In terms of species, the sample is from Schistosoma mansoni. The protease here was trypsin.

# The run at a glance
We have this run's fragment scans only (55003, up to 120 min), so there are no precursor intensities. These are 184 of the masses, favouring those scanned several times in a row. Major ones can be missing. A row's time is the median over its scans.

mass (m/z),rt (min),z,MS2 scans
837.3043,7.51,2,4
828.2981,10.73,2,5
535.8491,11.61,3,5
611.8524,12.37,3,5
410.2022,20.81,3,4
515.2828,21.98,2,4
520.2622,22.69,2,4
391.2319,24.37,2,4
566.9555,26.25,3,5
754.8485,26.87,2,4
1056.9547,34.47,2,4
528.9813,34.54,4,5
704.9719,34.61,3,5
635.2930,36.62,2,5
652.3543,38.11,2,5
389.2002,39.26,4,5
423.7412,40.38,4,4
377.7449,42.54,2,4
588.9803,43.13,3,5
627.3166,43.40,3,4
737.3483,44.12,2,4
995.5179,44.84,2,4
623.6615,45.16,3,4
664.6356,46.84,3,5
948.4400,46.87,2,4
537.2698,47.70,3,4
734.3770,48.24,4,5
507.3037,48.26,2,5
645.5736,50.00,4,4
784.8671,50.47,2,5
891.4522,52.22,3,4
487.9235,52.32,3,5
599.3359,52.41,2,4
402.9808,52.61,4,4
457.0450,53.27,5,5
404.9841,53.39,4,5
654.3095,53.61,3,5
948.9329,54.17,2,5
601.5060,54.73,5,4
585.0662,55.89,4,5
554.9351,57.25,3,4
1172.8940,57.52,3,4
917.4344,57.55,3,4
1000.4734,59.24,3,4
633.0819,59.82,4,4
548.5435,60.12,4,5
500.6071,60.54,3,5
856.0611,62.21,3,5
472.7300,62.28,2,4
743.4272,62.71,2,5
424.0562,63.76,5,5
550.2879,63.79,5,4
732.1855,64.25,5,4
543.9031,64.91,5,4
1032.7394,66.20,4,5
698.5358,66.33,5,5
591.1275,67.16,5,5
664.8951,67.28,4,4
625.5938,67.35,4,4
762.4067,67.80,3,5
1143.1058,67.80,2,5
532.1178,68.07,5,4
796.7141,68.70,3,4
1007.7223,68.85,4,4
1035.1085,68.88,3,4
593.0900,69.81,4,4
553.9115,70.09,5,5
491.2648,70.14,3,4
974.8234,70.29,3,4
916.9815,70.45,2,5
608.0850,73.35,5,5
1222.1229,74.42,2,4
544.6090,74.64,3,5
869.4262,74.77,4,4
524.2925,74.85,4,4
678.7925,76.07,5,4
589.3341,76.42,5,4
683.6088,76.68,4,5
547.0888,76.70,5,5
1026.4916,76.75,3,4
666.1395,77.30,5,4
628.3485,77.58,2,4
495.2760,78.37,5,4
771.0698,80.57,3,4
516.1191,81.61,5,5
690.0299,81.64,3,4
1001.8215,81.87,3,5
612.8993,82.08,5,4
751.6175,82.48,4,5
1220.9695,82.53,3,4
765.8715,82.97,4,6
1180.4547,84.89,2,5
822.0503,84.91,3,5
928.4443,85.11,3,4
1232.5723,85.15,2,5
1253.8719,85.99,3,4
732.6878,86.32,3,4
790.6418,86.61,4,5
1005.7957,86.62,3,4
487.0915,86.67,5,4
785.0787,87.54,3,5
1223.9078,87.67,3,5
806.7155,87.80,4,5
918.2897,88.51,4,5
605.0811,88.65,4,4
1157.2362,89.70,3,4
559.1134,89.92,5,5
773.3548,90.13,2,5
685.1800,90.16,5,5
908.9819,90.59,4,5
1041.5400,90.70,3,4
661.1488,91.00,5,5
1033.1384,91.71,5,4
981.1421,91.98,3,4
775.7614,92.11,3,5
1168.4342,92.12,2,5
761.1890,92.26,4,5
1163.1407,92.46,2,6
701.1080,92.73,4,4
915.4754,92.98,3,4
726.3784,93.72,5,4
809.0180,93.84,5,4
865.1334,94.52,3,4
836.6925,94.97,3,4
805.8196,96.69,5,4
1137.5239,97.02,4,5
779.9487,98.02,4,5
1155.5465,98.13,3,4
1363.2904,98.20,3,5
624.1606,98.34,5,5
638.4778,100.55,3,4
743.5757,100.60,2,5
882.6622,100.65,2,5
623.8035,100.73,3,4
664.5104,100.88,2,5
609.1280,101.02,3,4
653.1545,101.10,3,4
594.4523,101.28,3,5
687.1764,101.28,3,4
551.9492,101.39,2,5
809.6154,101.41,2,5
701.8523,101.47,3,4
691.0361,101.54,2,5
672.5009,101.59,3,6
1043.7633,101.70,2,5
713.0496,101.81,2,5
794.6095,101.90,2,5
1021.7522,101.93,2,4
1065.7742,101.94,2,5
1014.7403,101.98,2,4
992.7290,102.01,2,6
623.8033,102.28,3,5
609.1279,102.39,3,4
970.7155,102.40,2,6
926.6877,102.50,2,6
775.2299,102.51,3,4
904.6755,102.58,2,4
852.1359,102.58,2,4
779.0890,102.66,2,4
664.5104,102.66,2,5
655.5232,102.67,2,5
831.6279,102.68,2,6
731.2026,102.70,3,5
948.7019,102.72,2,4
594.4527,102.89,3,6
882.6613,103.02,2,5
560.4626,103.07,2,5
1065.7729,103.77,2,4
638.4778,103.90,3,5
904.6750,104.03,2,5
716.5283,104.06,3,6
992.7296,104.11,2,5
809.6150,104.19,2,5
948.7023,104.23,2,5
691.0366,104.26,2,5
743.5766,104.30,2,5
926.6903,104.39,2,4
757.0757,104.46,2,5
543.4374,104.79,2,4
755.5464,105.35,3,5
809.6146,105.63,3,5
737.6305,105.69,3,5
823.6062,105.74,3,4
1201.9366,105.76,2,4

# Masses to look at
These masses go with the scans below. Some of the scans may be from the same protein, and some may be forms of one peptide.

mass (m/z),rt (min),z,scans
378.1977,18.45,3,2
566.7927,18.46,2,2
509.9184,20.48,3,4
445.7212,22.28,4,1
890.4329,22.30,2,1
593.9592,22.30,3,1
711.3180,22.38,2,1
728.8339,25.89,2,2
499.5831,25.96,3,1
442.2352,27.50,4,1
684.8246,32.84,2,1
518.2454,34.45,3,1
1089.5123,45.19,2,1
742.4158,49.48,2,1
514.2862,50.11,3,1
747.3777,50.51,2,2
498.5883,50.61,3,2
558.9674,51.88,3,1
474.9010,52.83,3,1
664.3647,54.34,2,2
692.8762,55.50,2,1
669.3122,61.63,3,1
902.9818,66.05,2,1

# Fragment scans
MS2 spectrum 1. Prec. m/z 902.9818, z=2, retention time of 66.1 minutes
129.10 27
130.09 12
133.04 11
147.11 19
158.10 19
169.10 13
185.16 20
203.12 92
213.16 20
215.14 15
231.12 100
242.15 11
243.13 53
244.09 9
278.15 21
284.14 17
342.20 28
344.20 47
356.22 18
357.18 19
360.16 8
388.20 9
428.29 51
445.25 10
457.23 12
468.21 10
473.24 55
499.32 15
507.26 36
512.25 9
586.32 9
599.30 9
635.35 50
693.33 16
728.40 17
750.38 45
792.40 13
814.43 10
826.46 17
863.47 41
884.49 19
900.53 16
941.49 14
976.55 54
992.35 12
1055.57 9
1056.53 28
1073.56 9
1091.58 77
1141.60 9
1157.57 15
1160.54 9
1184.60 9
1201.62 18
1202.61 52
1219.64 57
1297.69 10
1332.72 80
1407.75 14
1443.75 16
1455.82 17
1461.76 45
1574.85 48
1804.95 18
Rank 1: MVLELQDLLDKTQMK - 0.99
From: Paramyosin (P06198)
Ion assignments:
- b2, 231.12
- a2, 203.12
- y11, 1332.72
- y9, 1091.58
- y10, 1219.64
- b4, 473.24
- y8, 976.55
- int LE, 243.13
- y10-NH3, 1202.61
- y5, 635.35
- y13, 1574.85
- b3, 344.20
- y6, 750.38
- y12, 1461.76
- y7, 863.47
- y4, 507.26
- y1-H2O, 129.10
- y2, 278.15
- int LQD, 357.18
- y1, 147.11
- int LEL, 356.22
- y10-H2O, 1201.62
- precursor, 1804.95
- y12-H2O, 1443.75
- int LE-CO, 215.14
- y1-NH3, 130.09
- int DLLD, 457.23
- int LQ, 242.15
- a4, 445.25
- b5, 586.32
- int QD, 244.09
- y9-H2O, 1073.56
- y3-H2O, 388.20
Likely interfering peptide: IVEFLQEDGEVSAMTGDGVNDAPALK (3+), giving b2 213.16, b3 342.20, y4 428.29, y5 499.32, y7 728.40, y9 884.49, y11 1056.53, y12 1157.57, b10 1160.54

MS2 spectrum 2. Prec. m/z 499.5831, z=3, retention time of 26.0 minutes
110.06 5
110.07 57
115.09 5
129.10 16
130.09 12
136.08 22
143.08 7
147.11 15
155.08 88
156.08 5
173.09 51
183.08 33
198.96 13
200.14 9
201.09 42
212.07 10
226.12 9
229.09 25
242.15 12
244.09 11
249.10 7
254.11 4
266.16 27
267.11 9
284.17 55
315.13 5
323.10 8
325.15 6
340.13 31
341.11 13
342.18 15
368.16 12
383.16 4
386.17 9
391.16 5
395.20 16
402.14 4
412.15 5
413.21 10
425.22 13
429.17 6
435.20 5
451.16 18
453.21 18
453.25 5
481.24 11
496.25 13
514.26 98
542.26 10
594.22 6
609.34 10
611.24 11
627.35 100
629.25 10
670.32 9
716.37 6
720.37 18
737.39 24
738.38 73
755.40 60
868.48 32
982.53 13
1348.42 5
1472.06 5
Rank 1: EAAENNLQITEHK - 0.99
From: Paramyosin (P06198)
Ion assignments:
- y5, 627.35
- y4, 514.26
- y6-NH3, 738.38
- y6, 755.40
- imm H, 110.07
- y2, 284.17
- a2, 173.09
- b2, 201.09
- b2-H2O, 183.08
- y7, 868.48
- y2-H2O, 266.16
- int NN, 229.09
- y6-H2O, 737.39
- y1-H2O, 129.10
- y3-H2O, 395.20
- y1, 147.11
- int NNL, 342.18
- y4-H2O, 496.25
- y8, 982.53
- y1-NH3, 130.09
- int LQ, 242.15
- int TEH, 368.16
- b6-H2O, 611.24
- int ITEH, 481.24
- int EN, 244.09
- y5-H2O, 609.34
- y3, 413.21
- b6, 629.25
- int AAEN, 386.17
- int EH, 267.11
- int AA, 143.08
- int EH-H2O, 249.10
- int AENN, 429.17
- int AEN, 315.13
- int AA-CO, 115.09
- b3-H2O, 254.11
- b4-H2O, 383.16

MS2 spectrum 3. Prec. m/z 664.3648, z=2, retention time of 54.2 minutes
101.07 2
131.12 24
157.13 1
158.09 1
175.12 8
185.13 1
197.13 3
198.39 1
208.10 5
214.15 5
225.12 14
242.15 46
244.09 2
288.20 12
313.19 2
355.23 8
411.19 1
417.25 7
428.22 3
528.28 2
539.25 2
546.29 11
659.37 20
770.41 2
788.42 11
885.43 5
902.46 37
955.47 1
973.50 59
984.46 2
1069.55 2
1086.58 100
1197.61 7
Rank 1: LQLANEIEEIR - 0.99
From: Paramyosin (P06198)
Ion assignments:
- y9, 1086.58
- y8, 973.50
- b2, 242.15
- y7, 902.46
- y5, 659.37
- b2-NH3, 225.12
- y2, 288.20
- y6, 788.42
- y4, 546.29
- y1, 175.12
- b3, 355.23
- y3, 417.25
- y10-NH3, 1197.61
- y7-NH3, 885.43
- a2, 214.15
- int LANE, 428.22
- int QLA, 313.19
- y6-H2O, 770.41
- int NE, 244.09
- imm Q, 101.07
- y9-NH3, 1069.55
- y4-H2O, 528.28
- int LA-CO, 157.13
- int LA, 185.13
- y1-NH3, 158.09

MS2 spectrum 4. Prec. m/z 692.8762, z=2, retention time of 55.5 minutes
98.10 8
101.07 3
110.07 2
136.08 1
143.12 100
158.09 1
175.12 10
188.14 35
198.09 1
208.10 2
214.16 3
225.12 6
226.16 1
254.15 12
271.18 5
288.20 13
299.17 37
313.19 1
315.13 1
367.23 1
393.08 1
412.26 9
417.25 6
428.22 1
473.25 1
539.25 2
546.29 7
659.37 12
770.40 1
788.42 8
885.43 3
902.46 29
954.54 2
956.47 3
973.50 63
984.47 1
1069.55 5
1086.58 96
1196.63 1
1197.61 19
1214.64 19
Relative to scan 3, the neutral mass is about 57.02 Da heavier. The peaks in common include that scan's y2, y3, y4, y5, y6, y7, y8 and y9. Shifted by that mass: scan 3's b2 to 299.17, b3 to 412.26.
Rank 1: [Carbamidomethyl]-LQLANEIEEIR - 0.85; or something unlisted - 0.15
From: Paramyosin (P06198)
Ion assignments:
- a1, 143.12
- y9, 1086.58
- y8, 973.50
- b2, 299.17
- y7, 902.46
- y10, 1214.64
- y10-NH3, 1197.61
- y2, 288.20
- y5, 659.37
- y1, 175.12
- b3, 412.26
- y6, 788.42
- y4, 546.29
- y3, 417.25
- a2, 271.18
- y9-NH3, 1069.55
- y8-NH3, 956.47
- imm Q, 101.07
- y7-NH3, 885.43
- y6-H2O, 770.40
- int LANE, 428.22
- y10-H2O, 1196.63
- int QLA, 313.19
- y1-NH3, 158.09
- int ANE, 315.13

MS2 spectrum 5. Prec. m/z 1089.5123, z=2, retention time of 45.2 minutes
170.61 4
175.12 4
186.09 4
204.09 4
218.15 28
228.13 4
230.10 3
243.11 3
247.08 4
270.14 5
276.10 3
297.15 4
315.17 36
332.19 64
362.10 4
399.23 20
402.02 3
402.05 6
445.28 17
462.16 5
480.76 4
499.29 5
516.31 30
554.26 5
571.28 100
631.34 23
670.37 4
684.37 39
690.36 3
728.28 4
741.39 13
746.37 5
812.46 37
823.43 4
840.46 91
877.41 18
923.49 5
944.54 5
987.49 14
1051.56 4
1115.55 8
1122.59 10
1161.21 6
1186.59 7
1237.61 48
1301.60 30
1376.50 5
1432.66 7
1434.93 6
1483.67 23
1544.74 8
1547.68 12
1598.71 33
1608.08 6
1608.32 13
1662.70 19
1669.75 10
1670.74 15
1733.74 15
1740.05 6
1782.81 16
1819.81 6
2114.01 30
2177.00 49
Rank 1: RLEGDIGVM[Oxidation]QADMDDAINAK - 0.99
From: Paramyosin (P06198)
Ion assignments:
- b5, 571.28
- b8, 840.46
- y3, 332.19
- b12-CH4SO, 1237.61
- b6, 684.37
- a8, 812.46
- y3-NH3, 315.17
- b15-CH4SO, 1598.71
- y5, 516.31
- b12, 1301.60
- y2, 218.15
- y6, 631.34
- b3, 399.23
- b15, 1662.70
- y8, 877.41
- y4, 445.28
- b16, 1733.74
- b16-CH4SO isotope, 1670.74
- b9, 987.49
- b7, 741.39
- b14, 1547.68
- b11-CH4SO, 1122.59
- b16-CH4SO, 1669.75
- b10, 1115.55
- b13, 1432.66
- b11, 1186.59
- b5-NH3, 554.26
- int M[Oxidation]QAD, 462.16
- b9-CH4SO, 923.49
- y7, 746.37
- b8-NH3, 823.43
- int DMD, 362.10
- int DM, 247.08
- int NA, 186.09
- int IN, 228.13
- int M[Oxidation]Q, 276.10

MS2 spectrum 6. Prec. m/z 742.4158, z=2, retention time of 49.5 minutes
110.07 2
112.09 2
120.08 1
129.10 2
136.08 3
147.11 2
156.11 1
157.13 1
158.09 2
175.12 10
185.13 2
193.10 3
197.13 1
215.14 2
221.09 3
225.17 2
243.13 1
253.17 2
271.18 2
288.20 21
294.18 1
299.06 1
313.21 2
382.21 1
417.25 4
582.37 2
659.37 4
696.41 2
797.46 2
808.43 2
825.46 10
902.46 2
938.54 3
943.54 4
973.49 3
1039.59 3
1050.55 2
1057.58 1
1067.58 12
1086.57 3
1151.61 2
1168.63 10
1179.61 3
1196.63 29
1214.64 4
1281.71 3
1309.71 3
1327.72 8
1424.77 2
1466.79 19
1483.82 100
Against scan 4, the neutral mass is about 99.08 Da heavier. Recurring here: scan 4's y1, y2, y3, y5, y7, y8, y9 and y10.
Rank 1: RLQLANEIEEIR - 0.99
From: Paramyosin (P06198)
Ion assignments:
- precursor, 1483.82
- b10, 1196.63
- y2, 288.20
- b9, 1067.58
- b7, 825.46
- a10, 1168.63
- y1, 175.12
- y11, 1327.72
- y10, 1214.64
- y5, 659.37
- y3, 417.25
- b11, 1309.71
- b10-NH3, 1179.61
- y8, 973.49
- b8, 938.54
- a11, 1281.71
- a9, 1039.59
- y9, 1086.57
- y1-NH3, 158.09
- y2-NH3, 271.18
- b6, 696.41
- b7-NH3, 808.43
- y7, 902.46
- imm R-NH3, 112.09
- int LA, 185.13
- b9-NH3, 1050.55
- a7, 797.46
- b2-NH3, 253.17
- b5, 582.37
- int EI-CO, 215.14
- int EI, 243.13
- int LA-CO, 157.13

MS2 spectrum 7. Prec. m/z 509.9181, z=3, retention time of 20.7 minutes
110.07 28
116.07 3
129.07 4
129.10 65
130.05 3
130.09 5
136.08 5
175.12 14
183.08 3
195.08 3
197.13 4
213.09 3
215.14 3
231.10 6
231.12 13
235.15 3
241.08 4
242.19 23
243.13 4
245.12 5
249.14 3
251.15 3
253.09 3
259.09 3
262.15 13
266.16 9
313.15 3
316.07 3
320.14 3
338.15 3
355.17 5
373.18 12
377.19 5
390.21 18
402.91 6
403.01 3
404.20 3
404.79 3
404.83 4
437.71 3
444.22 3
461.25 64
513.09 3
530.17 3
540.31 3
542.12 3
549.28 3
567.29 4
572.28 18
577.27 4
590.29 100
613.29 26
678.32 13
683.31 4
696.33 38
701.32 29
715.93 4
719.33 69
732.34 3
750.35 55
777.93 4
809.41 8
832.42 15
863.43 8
Rank 1: KHAETELEEAQSR - 0.99
From: Paramyosin (P06198)
Ion assignments:
- y5, 590.29
- y6, 719.33
- y4, 461.25
- b6, 696.33
- y6-H2O, 701.32
- imm H, 110.07
- y3, 390.21
- y5-H2O, 572.28
- y7, 832.42
- y1, 175.12
- y2, 262.15
- y4++, 231.12
- b6-H2O, 678.32
- y3-NH3, 373.18
- b2, 266.16
- b7, 809.41
- int ET, 231.10
- y2-NH3, 245.12
- int EL, 243.13
- b5, 567.29
- int EE-H2O, 241.08
- int ET-H2O, 213.09
- b5-H2O, 549.28
- int EL-CO, 215.14
- int HAE, 338.15
- b2-NH3, 249.14
- y4-NH3, 444.22
- int EE, 259.09
- int HAE-H2O, 320.14

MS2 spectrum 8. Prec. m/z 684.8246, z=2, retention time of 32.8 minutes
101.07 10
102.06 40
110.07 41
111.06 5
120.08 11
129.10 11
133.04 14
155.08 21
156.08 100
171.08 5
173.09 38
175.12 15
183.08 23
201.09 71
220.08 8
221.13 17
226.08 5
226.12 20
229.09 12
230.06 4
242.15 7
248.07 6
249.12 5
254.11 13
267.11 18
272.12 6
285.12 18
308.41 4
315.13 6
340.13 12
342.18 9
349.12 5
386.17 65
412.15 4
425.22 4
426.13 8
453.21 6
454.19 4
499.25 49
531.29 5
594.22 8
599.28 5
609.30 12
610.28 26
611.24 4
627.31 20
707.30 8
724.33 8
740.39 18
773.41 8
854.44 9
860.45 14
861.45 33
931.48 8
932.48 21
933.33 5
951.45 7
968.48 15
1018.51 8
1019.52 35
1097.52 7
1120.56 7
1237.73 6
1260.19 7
Relative to scan 2, this peptide measures about 128.09 Da lighter. The peaks in common include scan 2's b2. Shifted by that mass: that scan's y2 to 156.08 (y1 here), y3 to 285.12 (y2 here), y4 to 386.17 (y3 here), y5 to 499.25 (y4 here), y6 to 627.31 (y5 here).
Rank 1: EAAENNLQITEH - 0.99
From: Paramyosin (P06198)
Ion assignments:
- y1, 156.08
- b2, 201.09
- y3, 386.17
- y4, 499.25
- imm H, 110.07
- a1, 102.06
- a2, 173.09
- y5-NH3, 610.28
- b2-H2O, 183.08
- y5, 627.31
- y2, 285.12
- y6, 740.39
- y2-H2O, 267.11
- y8, 968.48
- b3-H2O, 254.11
- y5-H2O, 609.30
- int NN, 229.09
- imm Q, 101.07
- y7, 854.44
- int NNL, 342.18
- b7-H2O, 724.33
- int LQ, 242.15
- y8-NH3, 951.45
- y9, 1097.52
- b3, 272.12
- int AEN, 315.13
- b6-H2O, 611.24

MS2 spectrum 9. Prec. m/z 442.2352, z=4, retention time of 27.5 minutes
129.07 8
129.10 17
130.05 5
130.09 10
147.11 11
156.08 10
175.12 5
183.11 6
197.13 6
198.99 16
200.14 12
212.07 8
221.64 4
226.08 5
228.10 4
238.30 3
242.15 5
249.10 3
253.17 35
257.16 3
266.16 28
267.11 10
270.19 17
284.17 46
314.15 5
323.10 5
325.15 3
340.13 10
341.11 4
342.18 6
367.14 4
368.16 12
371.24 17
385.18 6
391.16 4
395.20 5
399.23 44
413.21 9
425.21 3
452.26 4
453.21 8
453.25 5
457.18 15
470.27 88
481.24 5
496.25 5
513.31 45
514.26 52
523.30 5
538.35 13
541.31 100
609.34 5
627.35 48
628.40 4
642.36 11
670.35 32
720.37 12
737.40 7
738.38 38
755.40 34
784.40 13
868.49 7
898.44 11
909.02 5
Compared with scan 2, the neutral mass is about 269.18 Da heavier. Shared peaks include that scan's y1, y2, y3, y4, y5, y6 and y7. Moved by the same mass: scan 2's b2 to 470.27 (b4 here), b6 to 898.44 (b8 here).
Rank 1: LREAAENNLQITEHK - 0.99
From: Paramyosin (P06198)
Ion assignments:
- b5, 541.31
- b4, 470.27
- y4, 514.26
- y5, 627.35
- y2, 284.17
- a5, 513.31
- b3, 399.23
- y6-NH3, 738.38
- b2-NH3, 253.17
- y6, 755.40
- b6, 670.35
- y2-H2O, 266.16
- y1-H2O, 129.10
- b2, 270.19
- a3, 371.24
- b7, 784.40
- int TEH, 368.16
- y1, 147.11
- b8, 898.44
- a6, 642.36
- int EH, 267.11
- y1-NH3, 130.09
- y3, 413.21
- y7, 868.49
- y6-H2O, 737.40
- int NNL, 342.18
- b4-NH3, 453.25
- b5-H2O, 523.30
- int ITEH, 481.24
- y5-H2O, 609.34
- y3-H2O, 395.20
- y4-H2O, 496.25
- int LQ, 242.15
- b4-H2O, 452.26
- int EH-H2O, 249.10

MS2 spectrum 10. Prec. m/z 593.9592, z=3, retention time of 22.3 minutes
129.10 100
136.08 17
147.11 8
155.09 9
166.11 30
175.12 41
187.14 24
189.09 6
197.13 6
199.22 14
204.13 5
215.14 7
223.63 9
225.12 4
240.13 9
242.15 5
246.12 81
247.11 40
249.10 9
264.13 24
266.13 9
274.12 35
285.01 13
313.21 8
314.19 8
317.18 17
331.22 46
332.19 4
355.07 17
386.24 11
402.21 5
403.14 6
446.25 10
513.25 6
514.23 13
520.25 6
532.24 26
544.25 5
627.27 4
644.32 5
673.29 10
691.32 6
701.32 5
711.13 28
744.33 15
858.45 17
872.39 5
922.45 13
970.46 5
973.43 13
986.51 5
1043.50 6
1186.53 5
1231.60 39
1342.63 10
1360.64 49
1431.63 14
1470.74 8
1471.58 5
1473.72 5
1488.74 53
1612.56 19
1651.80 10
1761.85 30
Rank 1: QYKELQTQAEDDRR - 0.99
From: Paramyosin (P06198)
Ion assignments:
- y12, 1488.74
- y11, 1360.64
- y2, 331.22
- y1, 175.12
- y10, 1231.60
- b2-H2O, 274.12
- y2++, 166.11
- b4-NH3, 532.24
- a2, 264.13
- imm Y, 136.08
- y6-NH3, 744.33
- b12-H2O, 1431.63
- y8-NH3, 973.43
- y5-NH3, 673.29
- y13, 1651.80
- y11-H2O, 1342.63
- y3, 446.25
- y3++, 223.63
- y2-NH3, 314.19
- y2-H2O, 313.21
- y12-H2O, 1470.74
- y4-NH3, 544.25
- b3-H2O, 402.21
- int LQ, 242.15
- y7-NH3, 872.39

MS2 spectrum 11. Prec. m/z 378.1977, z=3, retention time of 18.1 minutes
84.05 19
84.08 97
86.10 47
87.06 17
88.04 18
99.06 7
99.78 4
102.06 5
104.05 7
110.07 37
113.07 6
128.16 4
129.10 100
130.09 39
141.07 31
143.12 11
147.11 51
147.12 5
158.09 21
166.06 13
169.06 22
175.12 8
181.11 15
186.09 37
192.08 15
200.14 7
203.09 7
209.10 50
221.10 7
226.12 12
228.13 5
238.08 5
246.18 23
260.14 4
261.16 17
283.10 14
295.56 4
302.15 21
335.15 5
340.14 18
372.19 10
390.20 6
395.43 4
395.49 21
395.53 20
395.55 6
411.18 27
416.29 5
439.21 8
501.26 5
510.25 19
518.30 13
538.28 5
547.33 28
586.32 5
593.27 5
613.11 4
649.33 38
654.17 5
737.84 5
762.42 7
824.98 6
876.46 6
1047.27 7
Rank 1: ANANLMKENK - 0.99
From: Paramyosin (P06198)
Ion assignments:
- y1-H2O, 129.10
- imm K-NH3, 84.08
- y1, 147.11
- imm L/I, 86.10
- y1-NH3, 130.09
- y5, 649.33
- b2, 186.09
- b2-NH3, 169.06
- a2, 158.09
- imm E-H2O, 84.05
- imm N, 87.06
- y2, 261.16
- y4, 518.30
- y3-H2O, 372.19
- y6, 762.42
- imm M, 104.05
- y3, 390.20
- y7, 876.46
- imm E, 102.06
- y4-NH3, 501.26

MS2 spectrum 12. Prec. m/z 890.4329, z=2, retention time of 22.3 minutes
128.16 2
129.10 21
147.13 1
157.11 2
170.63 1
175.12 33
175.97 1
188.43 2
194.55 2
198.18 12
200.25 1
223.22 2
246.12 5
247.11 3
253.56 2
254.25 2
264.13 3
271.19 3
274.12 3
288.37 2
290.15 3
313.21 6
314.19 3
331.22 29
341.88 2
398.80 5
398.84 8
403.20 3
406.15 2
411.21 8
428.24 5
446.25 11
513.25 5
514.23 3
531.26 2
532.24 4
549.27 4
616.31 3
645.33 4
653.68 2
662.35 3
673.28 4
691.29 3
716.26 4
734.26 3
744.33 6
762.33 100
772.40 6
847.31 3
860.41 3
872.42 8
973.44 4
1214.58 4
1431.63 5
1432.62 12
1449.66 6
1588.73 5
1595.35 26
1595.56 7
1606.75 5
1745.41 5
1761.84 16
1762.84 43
The same neutral mass as scan 10, in a different charge state and at about the same time. Recurring here: scan 10's y1, y2 and y3.
Rank 1: QYKELQTQAEDDRR - 0.90
From: Paramyosin (P06198)
Ion assignments:
- y1, 175.12
- y2, 331.22
- b12-NH3, 1432.62
- y3, 446.25
- b12, 1449.66
- y2-H2O, 313.21
- y6-NH3, 744.33
- b6-H2O, 772.40
- y3-H2O, 428.24
- b12-H2O, 1431.63
- b13-NH3, 1588.73
- b4-NH3, 532.24
- b5-NH3, 645.33
- y8-NH3, 973.44
- b4, 549.27
- y5-NH3, 673.28
- y10-NH3, 1214.58
- b5, 662.35
- y10++, 616.31
- a2, 264.13
- y2-NH3, 314.19
- b3-NH3, 403.20
- b2-H2O, 274.12
- b4-H2O, 531.26
- y1-H2O, 157.11

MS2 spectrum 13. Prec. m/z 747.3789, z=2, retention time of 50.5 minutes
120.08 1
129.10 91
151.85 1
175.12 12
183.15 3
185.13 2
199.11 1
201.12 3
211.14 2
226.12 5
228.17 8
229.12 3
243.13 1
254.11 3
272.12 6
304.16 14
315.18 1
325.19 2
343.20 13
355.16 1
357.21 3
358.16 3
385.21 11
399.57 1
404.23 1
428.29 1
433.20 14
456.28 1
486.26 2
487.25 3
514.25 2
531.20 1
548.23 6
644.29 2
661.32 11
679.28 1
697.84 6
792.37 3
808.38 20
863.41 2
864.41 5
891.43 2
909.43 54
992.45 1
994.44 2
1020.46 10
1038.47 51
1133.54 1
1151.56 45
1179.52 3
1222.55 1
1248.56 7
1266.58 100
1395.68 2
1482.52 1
Rank 1: VKDLETFLDEER - 0.99
From: Paramyosin (P06198)
Ion assignments:
- y10, 1266.58
- y7, 909.43
- y8, 1038.47
- y9, 1151.56
- y6, 808.38
- y3, 433.20
- y2, 304.16
- b3, 343.20
- y1, 175.12
- y5, 661.32
- y8-H2O, 1020.46
- b2, 228.17
- y10-H2O, 1248.56
- y4, 548.23
- y11++, 697.84
- int DL-CO, 201.12
- int DL, 229.12
- int DLE, 358.16
- int KDL, 357.21
- b3-H2O, 325.19
- b2-NH3, 211.14
- int KDLE, 486.26
- y7-H2O, 891.43
- y5-NH3, 644.29
- a4, 428.29
- b4, 456.28
- imm F, 120.08
- y4-NH3, 531.20
- int LE, 243.13

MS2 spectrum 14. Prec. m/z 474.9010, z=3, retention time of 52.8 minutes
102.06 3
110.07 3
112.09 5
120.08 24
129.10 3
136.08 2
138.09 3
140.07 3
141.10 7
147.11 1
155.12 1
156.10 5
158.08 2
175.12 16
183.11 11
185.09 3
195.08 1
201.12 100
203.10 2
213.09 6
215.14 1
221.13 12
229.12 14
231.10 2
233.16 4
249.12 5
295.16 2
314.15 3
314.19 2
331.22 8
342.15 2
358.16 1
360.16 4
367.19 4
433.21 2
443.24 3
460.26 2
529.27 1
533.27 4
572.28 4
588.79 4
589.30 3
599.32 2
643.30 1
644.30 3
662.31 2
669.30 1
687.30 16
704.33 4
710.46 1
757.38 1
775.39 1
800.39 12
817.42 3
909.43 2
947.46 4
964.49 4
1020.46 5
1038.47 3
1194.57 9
Rank 1: DLETFLDEERR - 0.99
From: Paramyosin (P06198)
Ion assignments:
- a2, 201.12
- imm F, 120.08
- y5-NH3, 687.30
- y1, 175.12
- b2, 229.12
- y6-NH3, 800.39
- int TF-CO, 221.13
- y9, 1194.57
- y2, 331.22
- int ET-H2O, 213.09
- imm R-NH3, 112.09
- int TF, 249.12
- y5, 704.33
- y4-NH3, 572.28
- y9-H2O++, 588.79
- y7, 964.49
- y7-NH3, 947.46
- y8++, 533.27
- imm E, 102.06
- y6, 817.42
- y4, 589.30
- y3-NH3, 443.24
- int ET-CO, 203.10
- y3, 460.26
- y4++, 295.16
- int ET, 231.10
- y2-NH3, 314.19
- b3, 358.16

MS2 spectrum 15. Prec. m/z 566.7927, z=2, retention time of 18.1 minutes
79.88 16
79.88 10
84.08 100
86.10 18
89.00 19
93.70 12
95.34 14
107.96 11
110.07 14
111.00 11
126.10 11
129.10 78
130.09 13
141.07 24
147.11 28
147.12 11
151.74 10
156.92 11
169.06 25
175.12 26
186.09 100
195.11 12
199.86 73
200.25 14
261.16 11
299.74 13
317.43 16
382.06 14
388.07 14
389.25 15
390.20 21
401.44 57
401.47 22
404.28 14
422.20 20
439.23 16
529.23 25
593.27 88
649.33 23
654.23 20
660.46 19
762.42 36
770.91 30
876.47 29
Same neutral mass as scan 11, in a different charge state and at about the same time. The peaks in common include scan 11's b2, y1, y2, y3, y5, y6 and y7.
Rank 1: ANANLMKENK - 0.99
From: Paramyosin (P06198)
Ion assignments:
- b2, 186.09
- imm K-NH3, 84.08
- y1-H2O, 129.10
- y6, 762.42
- y7, 876.47
- y1, 147.11
- b2-NH3, 169.06
- y5, 649.33
- y3, 390.20
- imm L/I, 86.10
- y1-NH3, 130.09
- y2, 261.16

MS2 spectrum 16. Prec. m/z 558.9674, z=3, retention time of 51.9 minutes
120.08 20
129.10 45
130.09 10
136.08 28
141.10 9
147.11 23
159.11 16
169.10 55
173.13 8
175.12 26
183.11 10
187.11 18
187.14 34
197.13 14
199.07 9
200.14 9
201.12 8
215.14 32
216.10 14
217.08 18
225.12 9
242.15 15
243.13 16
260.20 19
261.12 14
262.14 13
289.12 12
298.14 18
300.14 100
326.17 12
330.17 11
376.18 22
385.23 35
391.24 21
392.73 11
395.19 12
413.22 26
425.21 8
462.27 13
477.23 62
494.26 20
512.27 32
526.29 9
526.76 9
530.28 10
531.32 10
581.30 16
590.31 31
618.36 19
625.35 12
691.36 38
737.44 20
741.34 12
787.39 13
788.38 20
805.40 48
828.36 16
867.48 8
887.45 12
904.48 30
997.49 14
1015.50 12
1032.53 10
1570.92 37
Rank 1: VSELTIQVNTLTNDK - 0.99
From: Paramyosin (P06198)
Ion assignments:
- y4, 477.23
- b2-H2O, 169.10
- y7, 805.40
- y1-H2O, 129.10
- y6, 691.36
- b5-H2O, 512.27
- y5, 590.31
- y8, 904.48
- y1, 147.11
- y3, 376.18
- y7-NH3, 788.38
- b3-H2O, 298.14
- b2, 187.11
- a2, 159.11
- y2, 262.14
- y7-H2O, 787.39
- y8-NH3, 887.45
- b6-H2O, 625.35
- y9-NH3, 1015.50
- int SEL, 330.17
- y9, 1032.53
- b5, 530.28
- y1-NH3, 130.09

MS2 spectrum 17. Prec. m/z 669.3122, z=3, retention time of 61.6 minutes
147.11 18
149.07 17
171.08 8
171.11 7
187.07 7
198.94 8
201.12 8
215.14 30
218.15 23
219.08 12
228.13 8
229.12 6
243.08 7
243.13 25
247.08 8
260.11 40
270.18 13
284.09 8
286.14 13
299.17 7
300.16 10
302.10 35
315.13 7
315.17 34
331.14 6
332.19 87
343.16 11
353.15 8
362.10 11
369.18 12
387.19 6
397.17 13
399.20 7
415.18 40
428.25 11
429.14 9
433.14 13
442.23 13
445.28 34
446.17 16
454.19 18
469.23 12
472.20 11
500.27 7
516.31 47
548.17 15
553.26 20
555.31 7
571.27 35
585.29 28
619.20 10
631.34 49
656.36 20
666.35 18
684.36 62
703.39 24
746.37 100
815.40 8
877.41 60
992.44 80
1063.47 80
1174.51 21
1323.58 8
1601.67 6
Compared with scan 5, this peptide measures about 172.10 Da lighter. Shared peaks include scan 5's y2, y3, y4, y5, y6, y7 and y8. Moved by the same mass: scan 5's b9 to 815.40 (b8 here).
Rank 1: LEGDIGVMQADMDDAINAK - 0.99
From: Paramyosin (P06198)
Ion assignments:
- y7, 746.37
- y3, 332.19
- y10, 1063.47
- y9, 992.44
- b7, 684.36
- y8, 877.41
- y6, 631.34
- y5, 516.31
- b4, 415.18
- int MQ, 260.11
- int EGD, 302.10
- y3-NH3, 315.17
- y4, 445.28
- a2, 215.14
- b6, 585.29
- b2, 243.13
- y2, 218.15
- y11-NH3, 1174.51
- a7, 656.36
- y1, 147.11
- b7-H2O, 666.35
- int MQAD, 446.17
- int ADMD, 433.14
- int GDI, 286.14
- b4-H2O, 397.17
- int IGV, 270.18
- int DM-CO, 219.08
- int DMD, 362.10
- int GDIG, 343.16
- y4-NH3, 428.25
- b3, 300.16
- y2-NH3, 201.12
- int EGD-H2O, 284.09
- int IN, 228.13
- int DM, 247.08
- b8, 815.40
- int QAD, 315.13
- int IG, 171.11
- int AIN, 299.17
- int EG, 187.07
- int DI, 229.12
- a4, 387.19
- int MQA, 331.14

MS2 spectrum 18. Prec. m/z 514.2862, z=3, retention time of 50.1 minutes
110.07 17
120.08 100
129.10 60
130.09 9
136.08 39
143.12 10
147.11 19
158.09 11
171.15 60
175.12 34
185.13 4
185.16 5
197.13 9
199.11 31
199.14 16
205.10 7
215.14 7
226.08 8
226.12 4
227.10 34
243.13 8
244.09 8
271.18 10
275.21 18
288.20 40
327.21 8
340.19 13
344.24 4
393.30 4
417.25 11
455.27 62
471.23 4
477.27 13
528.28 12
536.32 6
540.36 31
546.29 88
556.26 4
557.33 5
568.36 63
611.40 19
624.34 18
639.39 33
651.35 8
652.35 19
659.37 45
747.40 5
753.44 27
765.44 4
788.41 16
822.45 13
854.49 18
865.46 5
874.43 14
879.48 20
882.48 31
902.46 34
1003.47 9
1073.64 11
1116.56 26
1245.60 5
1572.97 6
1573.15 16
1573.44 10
Against scan 6, this peptide measures about 57.02 Da heavier. Recurring here: that scan's y1, y2, y3, y5 and y7. Moved by the same mass: scan 6's b5 to 639.39, b6 to 753.44, b7 to 882.48.
Rank 1: [Carbamidomethyl]-RLQLANEIEEIR - 0.70; or something unlisted - 0.30
From: Paramyosin (P06198), if the peptide is right
Ion assignments:
- y4, 546.29
- b4, 568.36
- b3, 455.27
- y5, 659.37
- y2, 288.20
- y7, 902.46
- y1, 175.12
- b5, 639.39
- b7, 882.48
- a4, 540.36
- b6, 753.44
- a5, 611.40
- a7, 854.49
- y6, 788.41
- y4-H2O, 528.28
- y1-NH3, 158.09
- y3, 417.25
- y2-NH3, 271.18
- int EI, 243.13
- int NE-H2O, 226.08
- b2, 327.21
- int NE, 244.09
- int EI-CO, 215.14
- b7-NH3, 865.46
- int LA, 185.13

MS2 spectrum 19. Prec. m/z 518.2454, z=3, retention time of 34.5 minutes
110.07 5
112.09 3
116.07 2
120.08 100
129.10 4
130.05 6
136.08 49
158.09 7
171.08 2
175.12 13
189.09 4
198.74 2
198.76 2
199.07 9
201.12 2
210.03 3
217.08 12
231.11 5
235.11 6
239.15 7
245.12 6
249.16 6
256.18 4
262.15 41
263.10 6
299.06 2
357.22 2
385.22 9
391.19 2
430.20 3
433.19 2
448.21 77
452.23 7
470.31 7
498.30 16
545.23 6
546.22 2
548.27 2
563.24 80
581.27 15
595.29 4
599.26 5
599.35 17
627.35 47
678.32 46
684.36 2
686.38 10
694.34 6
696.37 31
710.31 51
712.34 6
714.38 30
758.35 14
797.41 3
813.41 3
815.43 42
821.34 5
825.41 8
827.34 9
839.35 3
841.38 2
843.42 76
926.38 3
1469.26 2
Rank 1: VRELESEFDGESR - 0.99
From: Paramyosin (P06198)
Ion assignments:
- b2-NH3++, 120.08
- y5, 563.24
- y4, 448.21
- b7, 843.42
- y6, 710.31
- b5, 627.35
- a7, 815.43
- y2, 262.15
- b6-H2O, 696.37
- b6, 714.38
- a5, 599.35
- b4, 498.30
- y1, 175.12
- int ES, 217.08
- a6, 686.38
- int ES-H2O, 199.07
- b3, 385.22
- b7-H2O, 825.41
- b2-NH3, 239.15
- y1-NH3, 158.09
- a4, 470.31
- y2-NH3, 245.12
- int FD, 263.10
- y5-H2O, 545.23
- int FD-CO, 235.11
- y7-H2O, 821.34
- b2, 256.18
- int ES-CO, 189.09
- y8, 926.38
- imm R-NH3, 112.09
- y4-H2O, 430.20
- y7, 839.35
- y3, 391.19
- y5-NH3, 546.22
- a3, 357.22
- y11+++, 433.19

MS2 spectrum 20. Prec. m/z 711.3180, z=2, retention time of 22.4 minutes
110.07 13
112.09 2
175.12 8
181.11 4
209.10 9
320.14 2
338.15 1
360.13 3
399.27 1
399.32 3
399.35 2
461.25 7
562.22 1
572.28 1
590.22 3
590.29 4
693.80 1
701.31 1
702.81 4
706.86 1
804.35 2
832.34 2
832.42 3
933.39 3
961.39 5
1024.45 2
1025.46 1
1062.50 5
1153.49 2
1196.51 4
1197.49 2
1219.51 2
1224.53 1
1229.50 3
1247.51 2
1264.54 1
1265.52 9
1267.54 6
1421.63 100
Against scan 7, this peptide measures about 106.11 Da lighter. The peaks in common include that scan's y1, y4, y5 and y7. Moved by the same mass: that scan's b6 to 590.22 (b5 here).
Rank 1: HAETELEEAQSR with a sodium ion in place of a proton (+21.982 Da); the site is not settled - 0.90
From: Paramyosin (P06198)
Ion assignments:
- precursor, 1421.63
- imm H, 110.07
- b2, 209.10
- y1, 175.12
- y4, 461.25
- y11-NH3, 1267.54
- y9, 1062.50
- b8, 961.39
- y10-NH3, 1196.51
- y5, 590.29
- precursor-NH3++, 702.81
- a2, 181.11
- y7, 832.42
- b5, 590.22
- b3, 360.13
- b11-H2O, 1229.50
- a8, 933.39
- b7, 832.34
- a11, 1219.51
- a7, 804.35
- imm R-NH3, 112.09
- b11, 1247.51
- y5-H2O, 572.28
- a5, 562.22

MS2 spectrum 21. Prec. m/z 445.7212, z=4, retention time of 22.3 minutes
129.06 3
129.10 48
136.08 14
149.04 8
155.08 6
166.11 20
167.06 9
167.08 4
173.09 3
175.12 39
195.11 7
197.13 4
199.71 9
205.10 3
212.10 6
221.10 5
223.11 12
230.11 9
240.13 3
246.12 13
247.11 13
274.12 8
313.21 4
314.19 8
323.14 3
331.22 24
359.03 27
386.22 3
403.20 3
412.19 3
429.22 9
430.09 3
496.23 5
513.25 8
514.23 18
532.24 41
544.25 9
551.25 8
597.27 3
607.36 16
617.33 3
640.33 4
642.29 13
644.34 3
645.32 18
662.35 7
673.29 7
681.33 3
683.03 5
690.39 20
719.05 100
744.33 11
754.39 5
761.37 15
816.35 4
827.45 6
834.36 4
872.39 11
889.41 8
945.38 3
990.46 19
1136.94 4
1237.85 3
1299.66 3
The same neutral mass as scan 10, in a different charge state and at about the same time. Shared peaks include that scan's y1, y2 and y2++.
Rank 1: QYKELQTQAEDDRR - 0.90
From: Paramyosin (P06198)
Ion assignments:
- b4-NH3, 532.24
- y1, 175.12
- y2, 331.22
- y2++, 166.11
- y8, 990.46
- b5-NH3, 645.32
- imm Y, 136.08
- y7-NH3, 872.39
- y6-NH3, 744.33
- y4-NH3, 544.25
- y3-NH3, 429.22
- y2-NH3, 314.19
- y9-NH3++, 551.25
- b2-H2O, 274.12
- y7, 889.41
- y5-NH3, 673.29
- b5, 662.35
- y2-H2O, 313.21
- b3-NH3, 403.20
- b5-H2O, 644.34

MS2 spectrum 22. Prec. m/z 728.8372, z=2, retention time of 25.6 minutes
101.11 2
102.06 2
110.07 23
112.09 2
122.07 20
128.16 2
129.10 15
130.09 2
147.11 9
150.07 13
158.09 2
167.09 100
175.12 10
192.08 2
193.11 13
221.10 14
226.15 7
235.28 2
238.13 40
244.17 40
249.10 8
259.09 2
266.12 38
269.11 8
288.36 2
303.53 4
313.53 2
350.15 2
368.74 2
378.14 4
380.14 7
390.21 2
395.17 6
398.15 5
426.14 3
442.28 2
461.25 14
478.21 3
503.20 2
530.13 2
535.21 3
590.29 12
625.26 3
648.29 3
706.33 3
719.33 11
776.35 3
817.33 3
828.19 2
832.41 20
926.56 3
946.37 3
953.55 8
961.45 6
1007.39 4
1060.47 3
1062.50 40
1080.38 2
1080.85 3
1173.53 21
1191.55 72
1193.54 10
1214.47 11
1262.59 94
Against scan 20, the neutral mass is about 35.04 Da heavier. The peaks in common include that scan's y1, y4, y5, y7 and y9. Shifted by that mass: scan 20's b3 to 395.17, b5 to 625.26.
Rank 1: H[Carbamidomethyl]AETELEEAQSR - 0.50; or [Carbamidomethyl]-HAETELEEAQSR - 0.40
Same sequence; the site is what is uncertain.
From: Paramyosin (P06198)
Ion assignments (top candidate):
- a1, 167.09
- y11, 1262.59
- y10, 1191.55
- a2, 238.13
- y9, 1062.50
- b2, 266.12
- imm H, 110.07
- y10-H2O, 1173.53
- y7, 832.41
- y4, 461.25
- y5, 590.29
- y6, 719.33
- y1, 175.12
- b3, 395.17
- y8, 961.45
- b5, 625.26
- b4-H2O, 478.21
- y1-NH3, 158.09
- int EE, 259.09
- imm E, 102.06
- y3, 390.21
- imm R-NH3, 112.09

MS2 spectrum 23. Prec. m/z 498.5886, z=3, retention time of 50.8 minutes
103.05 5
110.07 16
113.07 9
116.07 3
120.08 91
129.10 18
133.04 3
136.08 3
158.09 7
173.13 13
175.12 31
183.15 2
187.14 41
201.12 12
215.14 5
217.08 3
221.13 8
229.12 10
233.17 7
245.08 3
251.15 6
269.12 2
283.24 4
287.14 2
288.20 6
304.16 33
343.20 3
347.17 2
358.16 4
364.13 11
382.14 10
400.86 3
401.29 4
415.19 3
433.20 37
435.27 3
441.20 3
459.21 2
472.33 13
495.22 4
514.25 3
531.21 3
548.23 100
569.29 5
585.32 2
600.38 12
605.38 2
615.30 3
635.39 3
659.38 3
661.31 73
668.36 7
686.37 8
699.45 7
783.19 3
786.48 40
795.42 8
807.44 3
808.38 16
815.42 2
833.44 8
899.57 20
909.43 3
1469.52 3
Same neutral mass as scan 13, in a different charge state and at about the same time. Recurring here: that scan's b3, y1, y2, y3, y4, y5, y6 and y7.
Rank 1: VKDLETFLDEER - 0.98
From: Paramyosin (P06198)
Ion assignments:
- y4, 548.23
- imm F, 120.08
- y5, 661.31
- y3, 433.20
- y2, 304.16
- y1, 175.12
- y6, 808.38
- int DL-CO, 201.12
- int DL, 229.12
- b7, 833.44
- b6, 686.37
- y1-NH3, 158.09
- b6-H2O, 668.36
- int DLE, 358.16
- int DE-CO, 217.08
- y7, 909.43
- y4-NH3, 531.21
- b3, 343.20
- y3-H2O, 415.19
- int DE, 245.08
- y2-NH3, 287.14
- b7-H2O, 815.42
- int DLET, 459.21
- b5, 585.32

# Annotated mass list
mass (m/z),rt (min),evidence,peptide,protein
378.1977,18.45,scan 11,ANANLMKENK,Paramyosin (P06198)
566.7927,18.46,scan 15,ANANLMKENK,Paramyosin (P06198)
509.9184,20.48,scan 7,KHAETELEEAQSR,Paramyosin (P06198)
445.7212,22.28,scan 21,QYKELQTQAEDDRR,Paramyosin (P06198)
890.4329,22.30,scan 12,QYKELQTQAEDDRR,Paramyosin (P06198)
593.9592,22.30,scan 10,QYKELQTQAEDDRR,Paramyosin (P06198)
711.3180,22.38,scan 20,"HAETELEEAQSR and a sodium ion in place of a proton (+21.982 Da), position not fixed by the fragments",Paramyosin (P06198)
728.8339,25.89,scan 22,H[Carbamidomethyl]AETELEEAQSR (site uncertain),Paramyosin (P06198)
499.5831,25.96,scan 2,EAAENNLQITEHK,Paramyosin (P06198)
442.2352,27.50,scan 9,LREAAENNLQITEHK,Paramyosin (P06198)
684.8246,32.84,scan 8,EAAENNLQITEH,Paramyosin (P06198)
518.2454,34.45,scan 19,VRELESEFDGESR,Paramyosin (P06198)
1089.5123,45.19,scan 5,RLEGDIGVM[Oxidation]QADMDDAINAK,Paramyosin (P06198)
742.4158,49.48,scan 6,RLQLANEIEEIR,Paramyosin (P06198)
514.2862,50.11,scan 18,[Carbamidomethyl]-RLQLANEIEEIR (uncertain),"Paramyosin (P06198), if the peptide is right"
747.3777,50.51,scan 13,VKDLETFLDEER,Paramyosin (P06198)
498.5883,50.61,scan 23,VKDLETFLDEER,Paramyosin (P06198)
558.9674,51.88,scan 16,VSELTIQVNTLTNDK,Paramyosin (P06198)
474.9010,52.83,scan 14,DLETFLDEERR,Paramyosin (P06198)
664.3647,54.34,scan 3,LQLANEIEEIR,Paramyosin (P06198)
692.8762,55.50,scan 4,[Carbamidomethyl]-LQLANEIEEIR,Paramyosin (P06198)
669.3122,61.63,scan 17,LEGDIGVMQADMDDAINAK,Paramyosin (P06198)
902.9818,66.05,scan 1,MVLELQDLLDKTQMK,Paramyosin (P06198)

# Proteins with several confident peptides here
- Scans 1, 2, 3, 4, 5, 6, 7, 8, 9, 10, 11, 12, 13, 14, 15, 16, 17, 19, 20, 21, 22 and 23: 16 peptides of Paramyosin (P06198). These scans cover residues 552-561, 567-606, 617-644, 646-665, 736-748 and 763-791 of its 866 residues. Scan 18 may belong here too.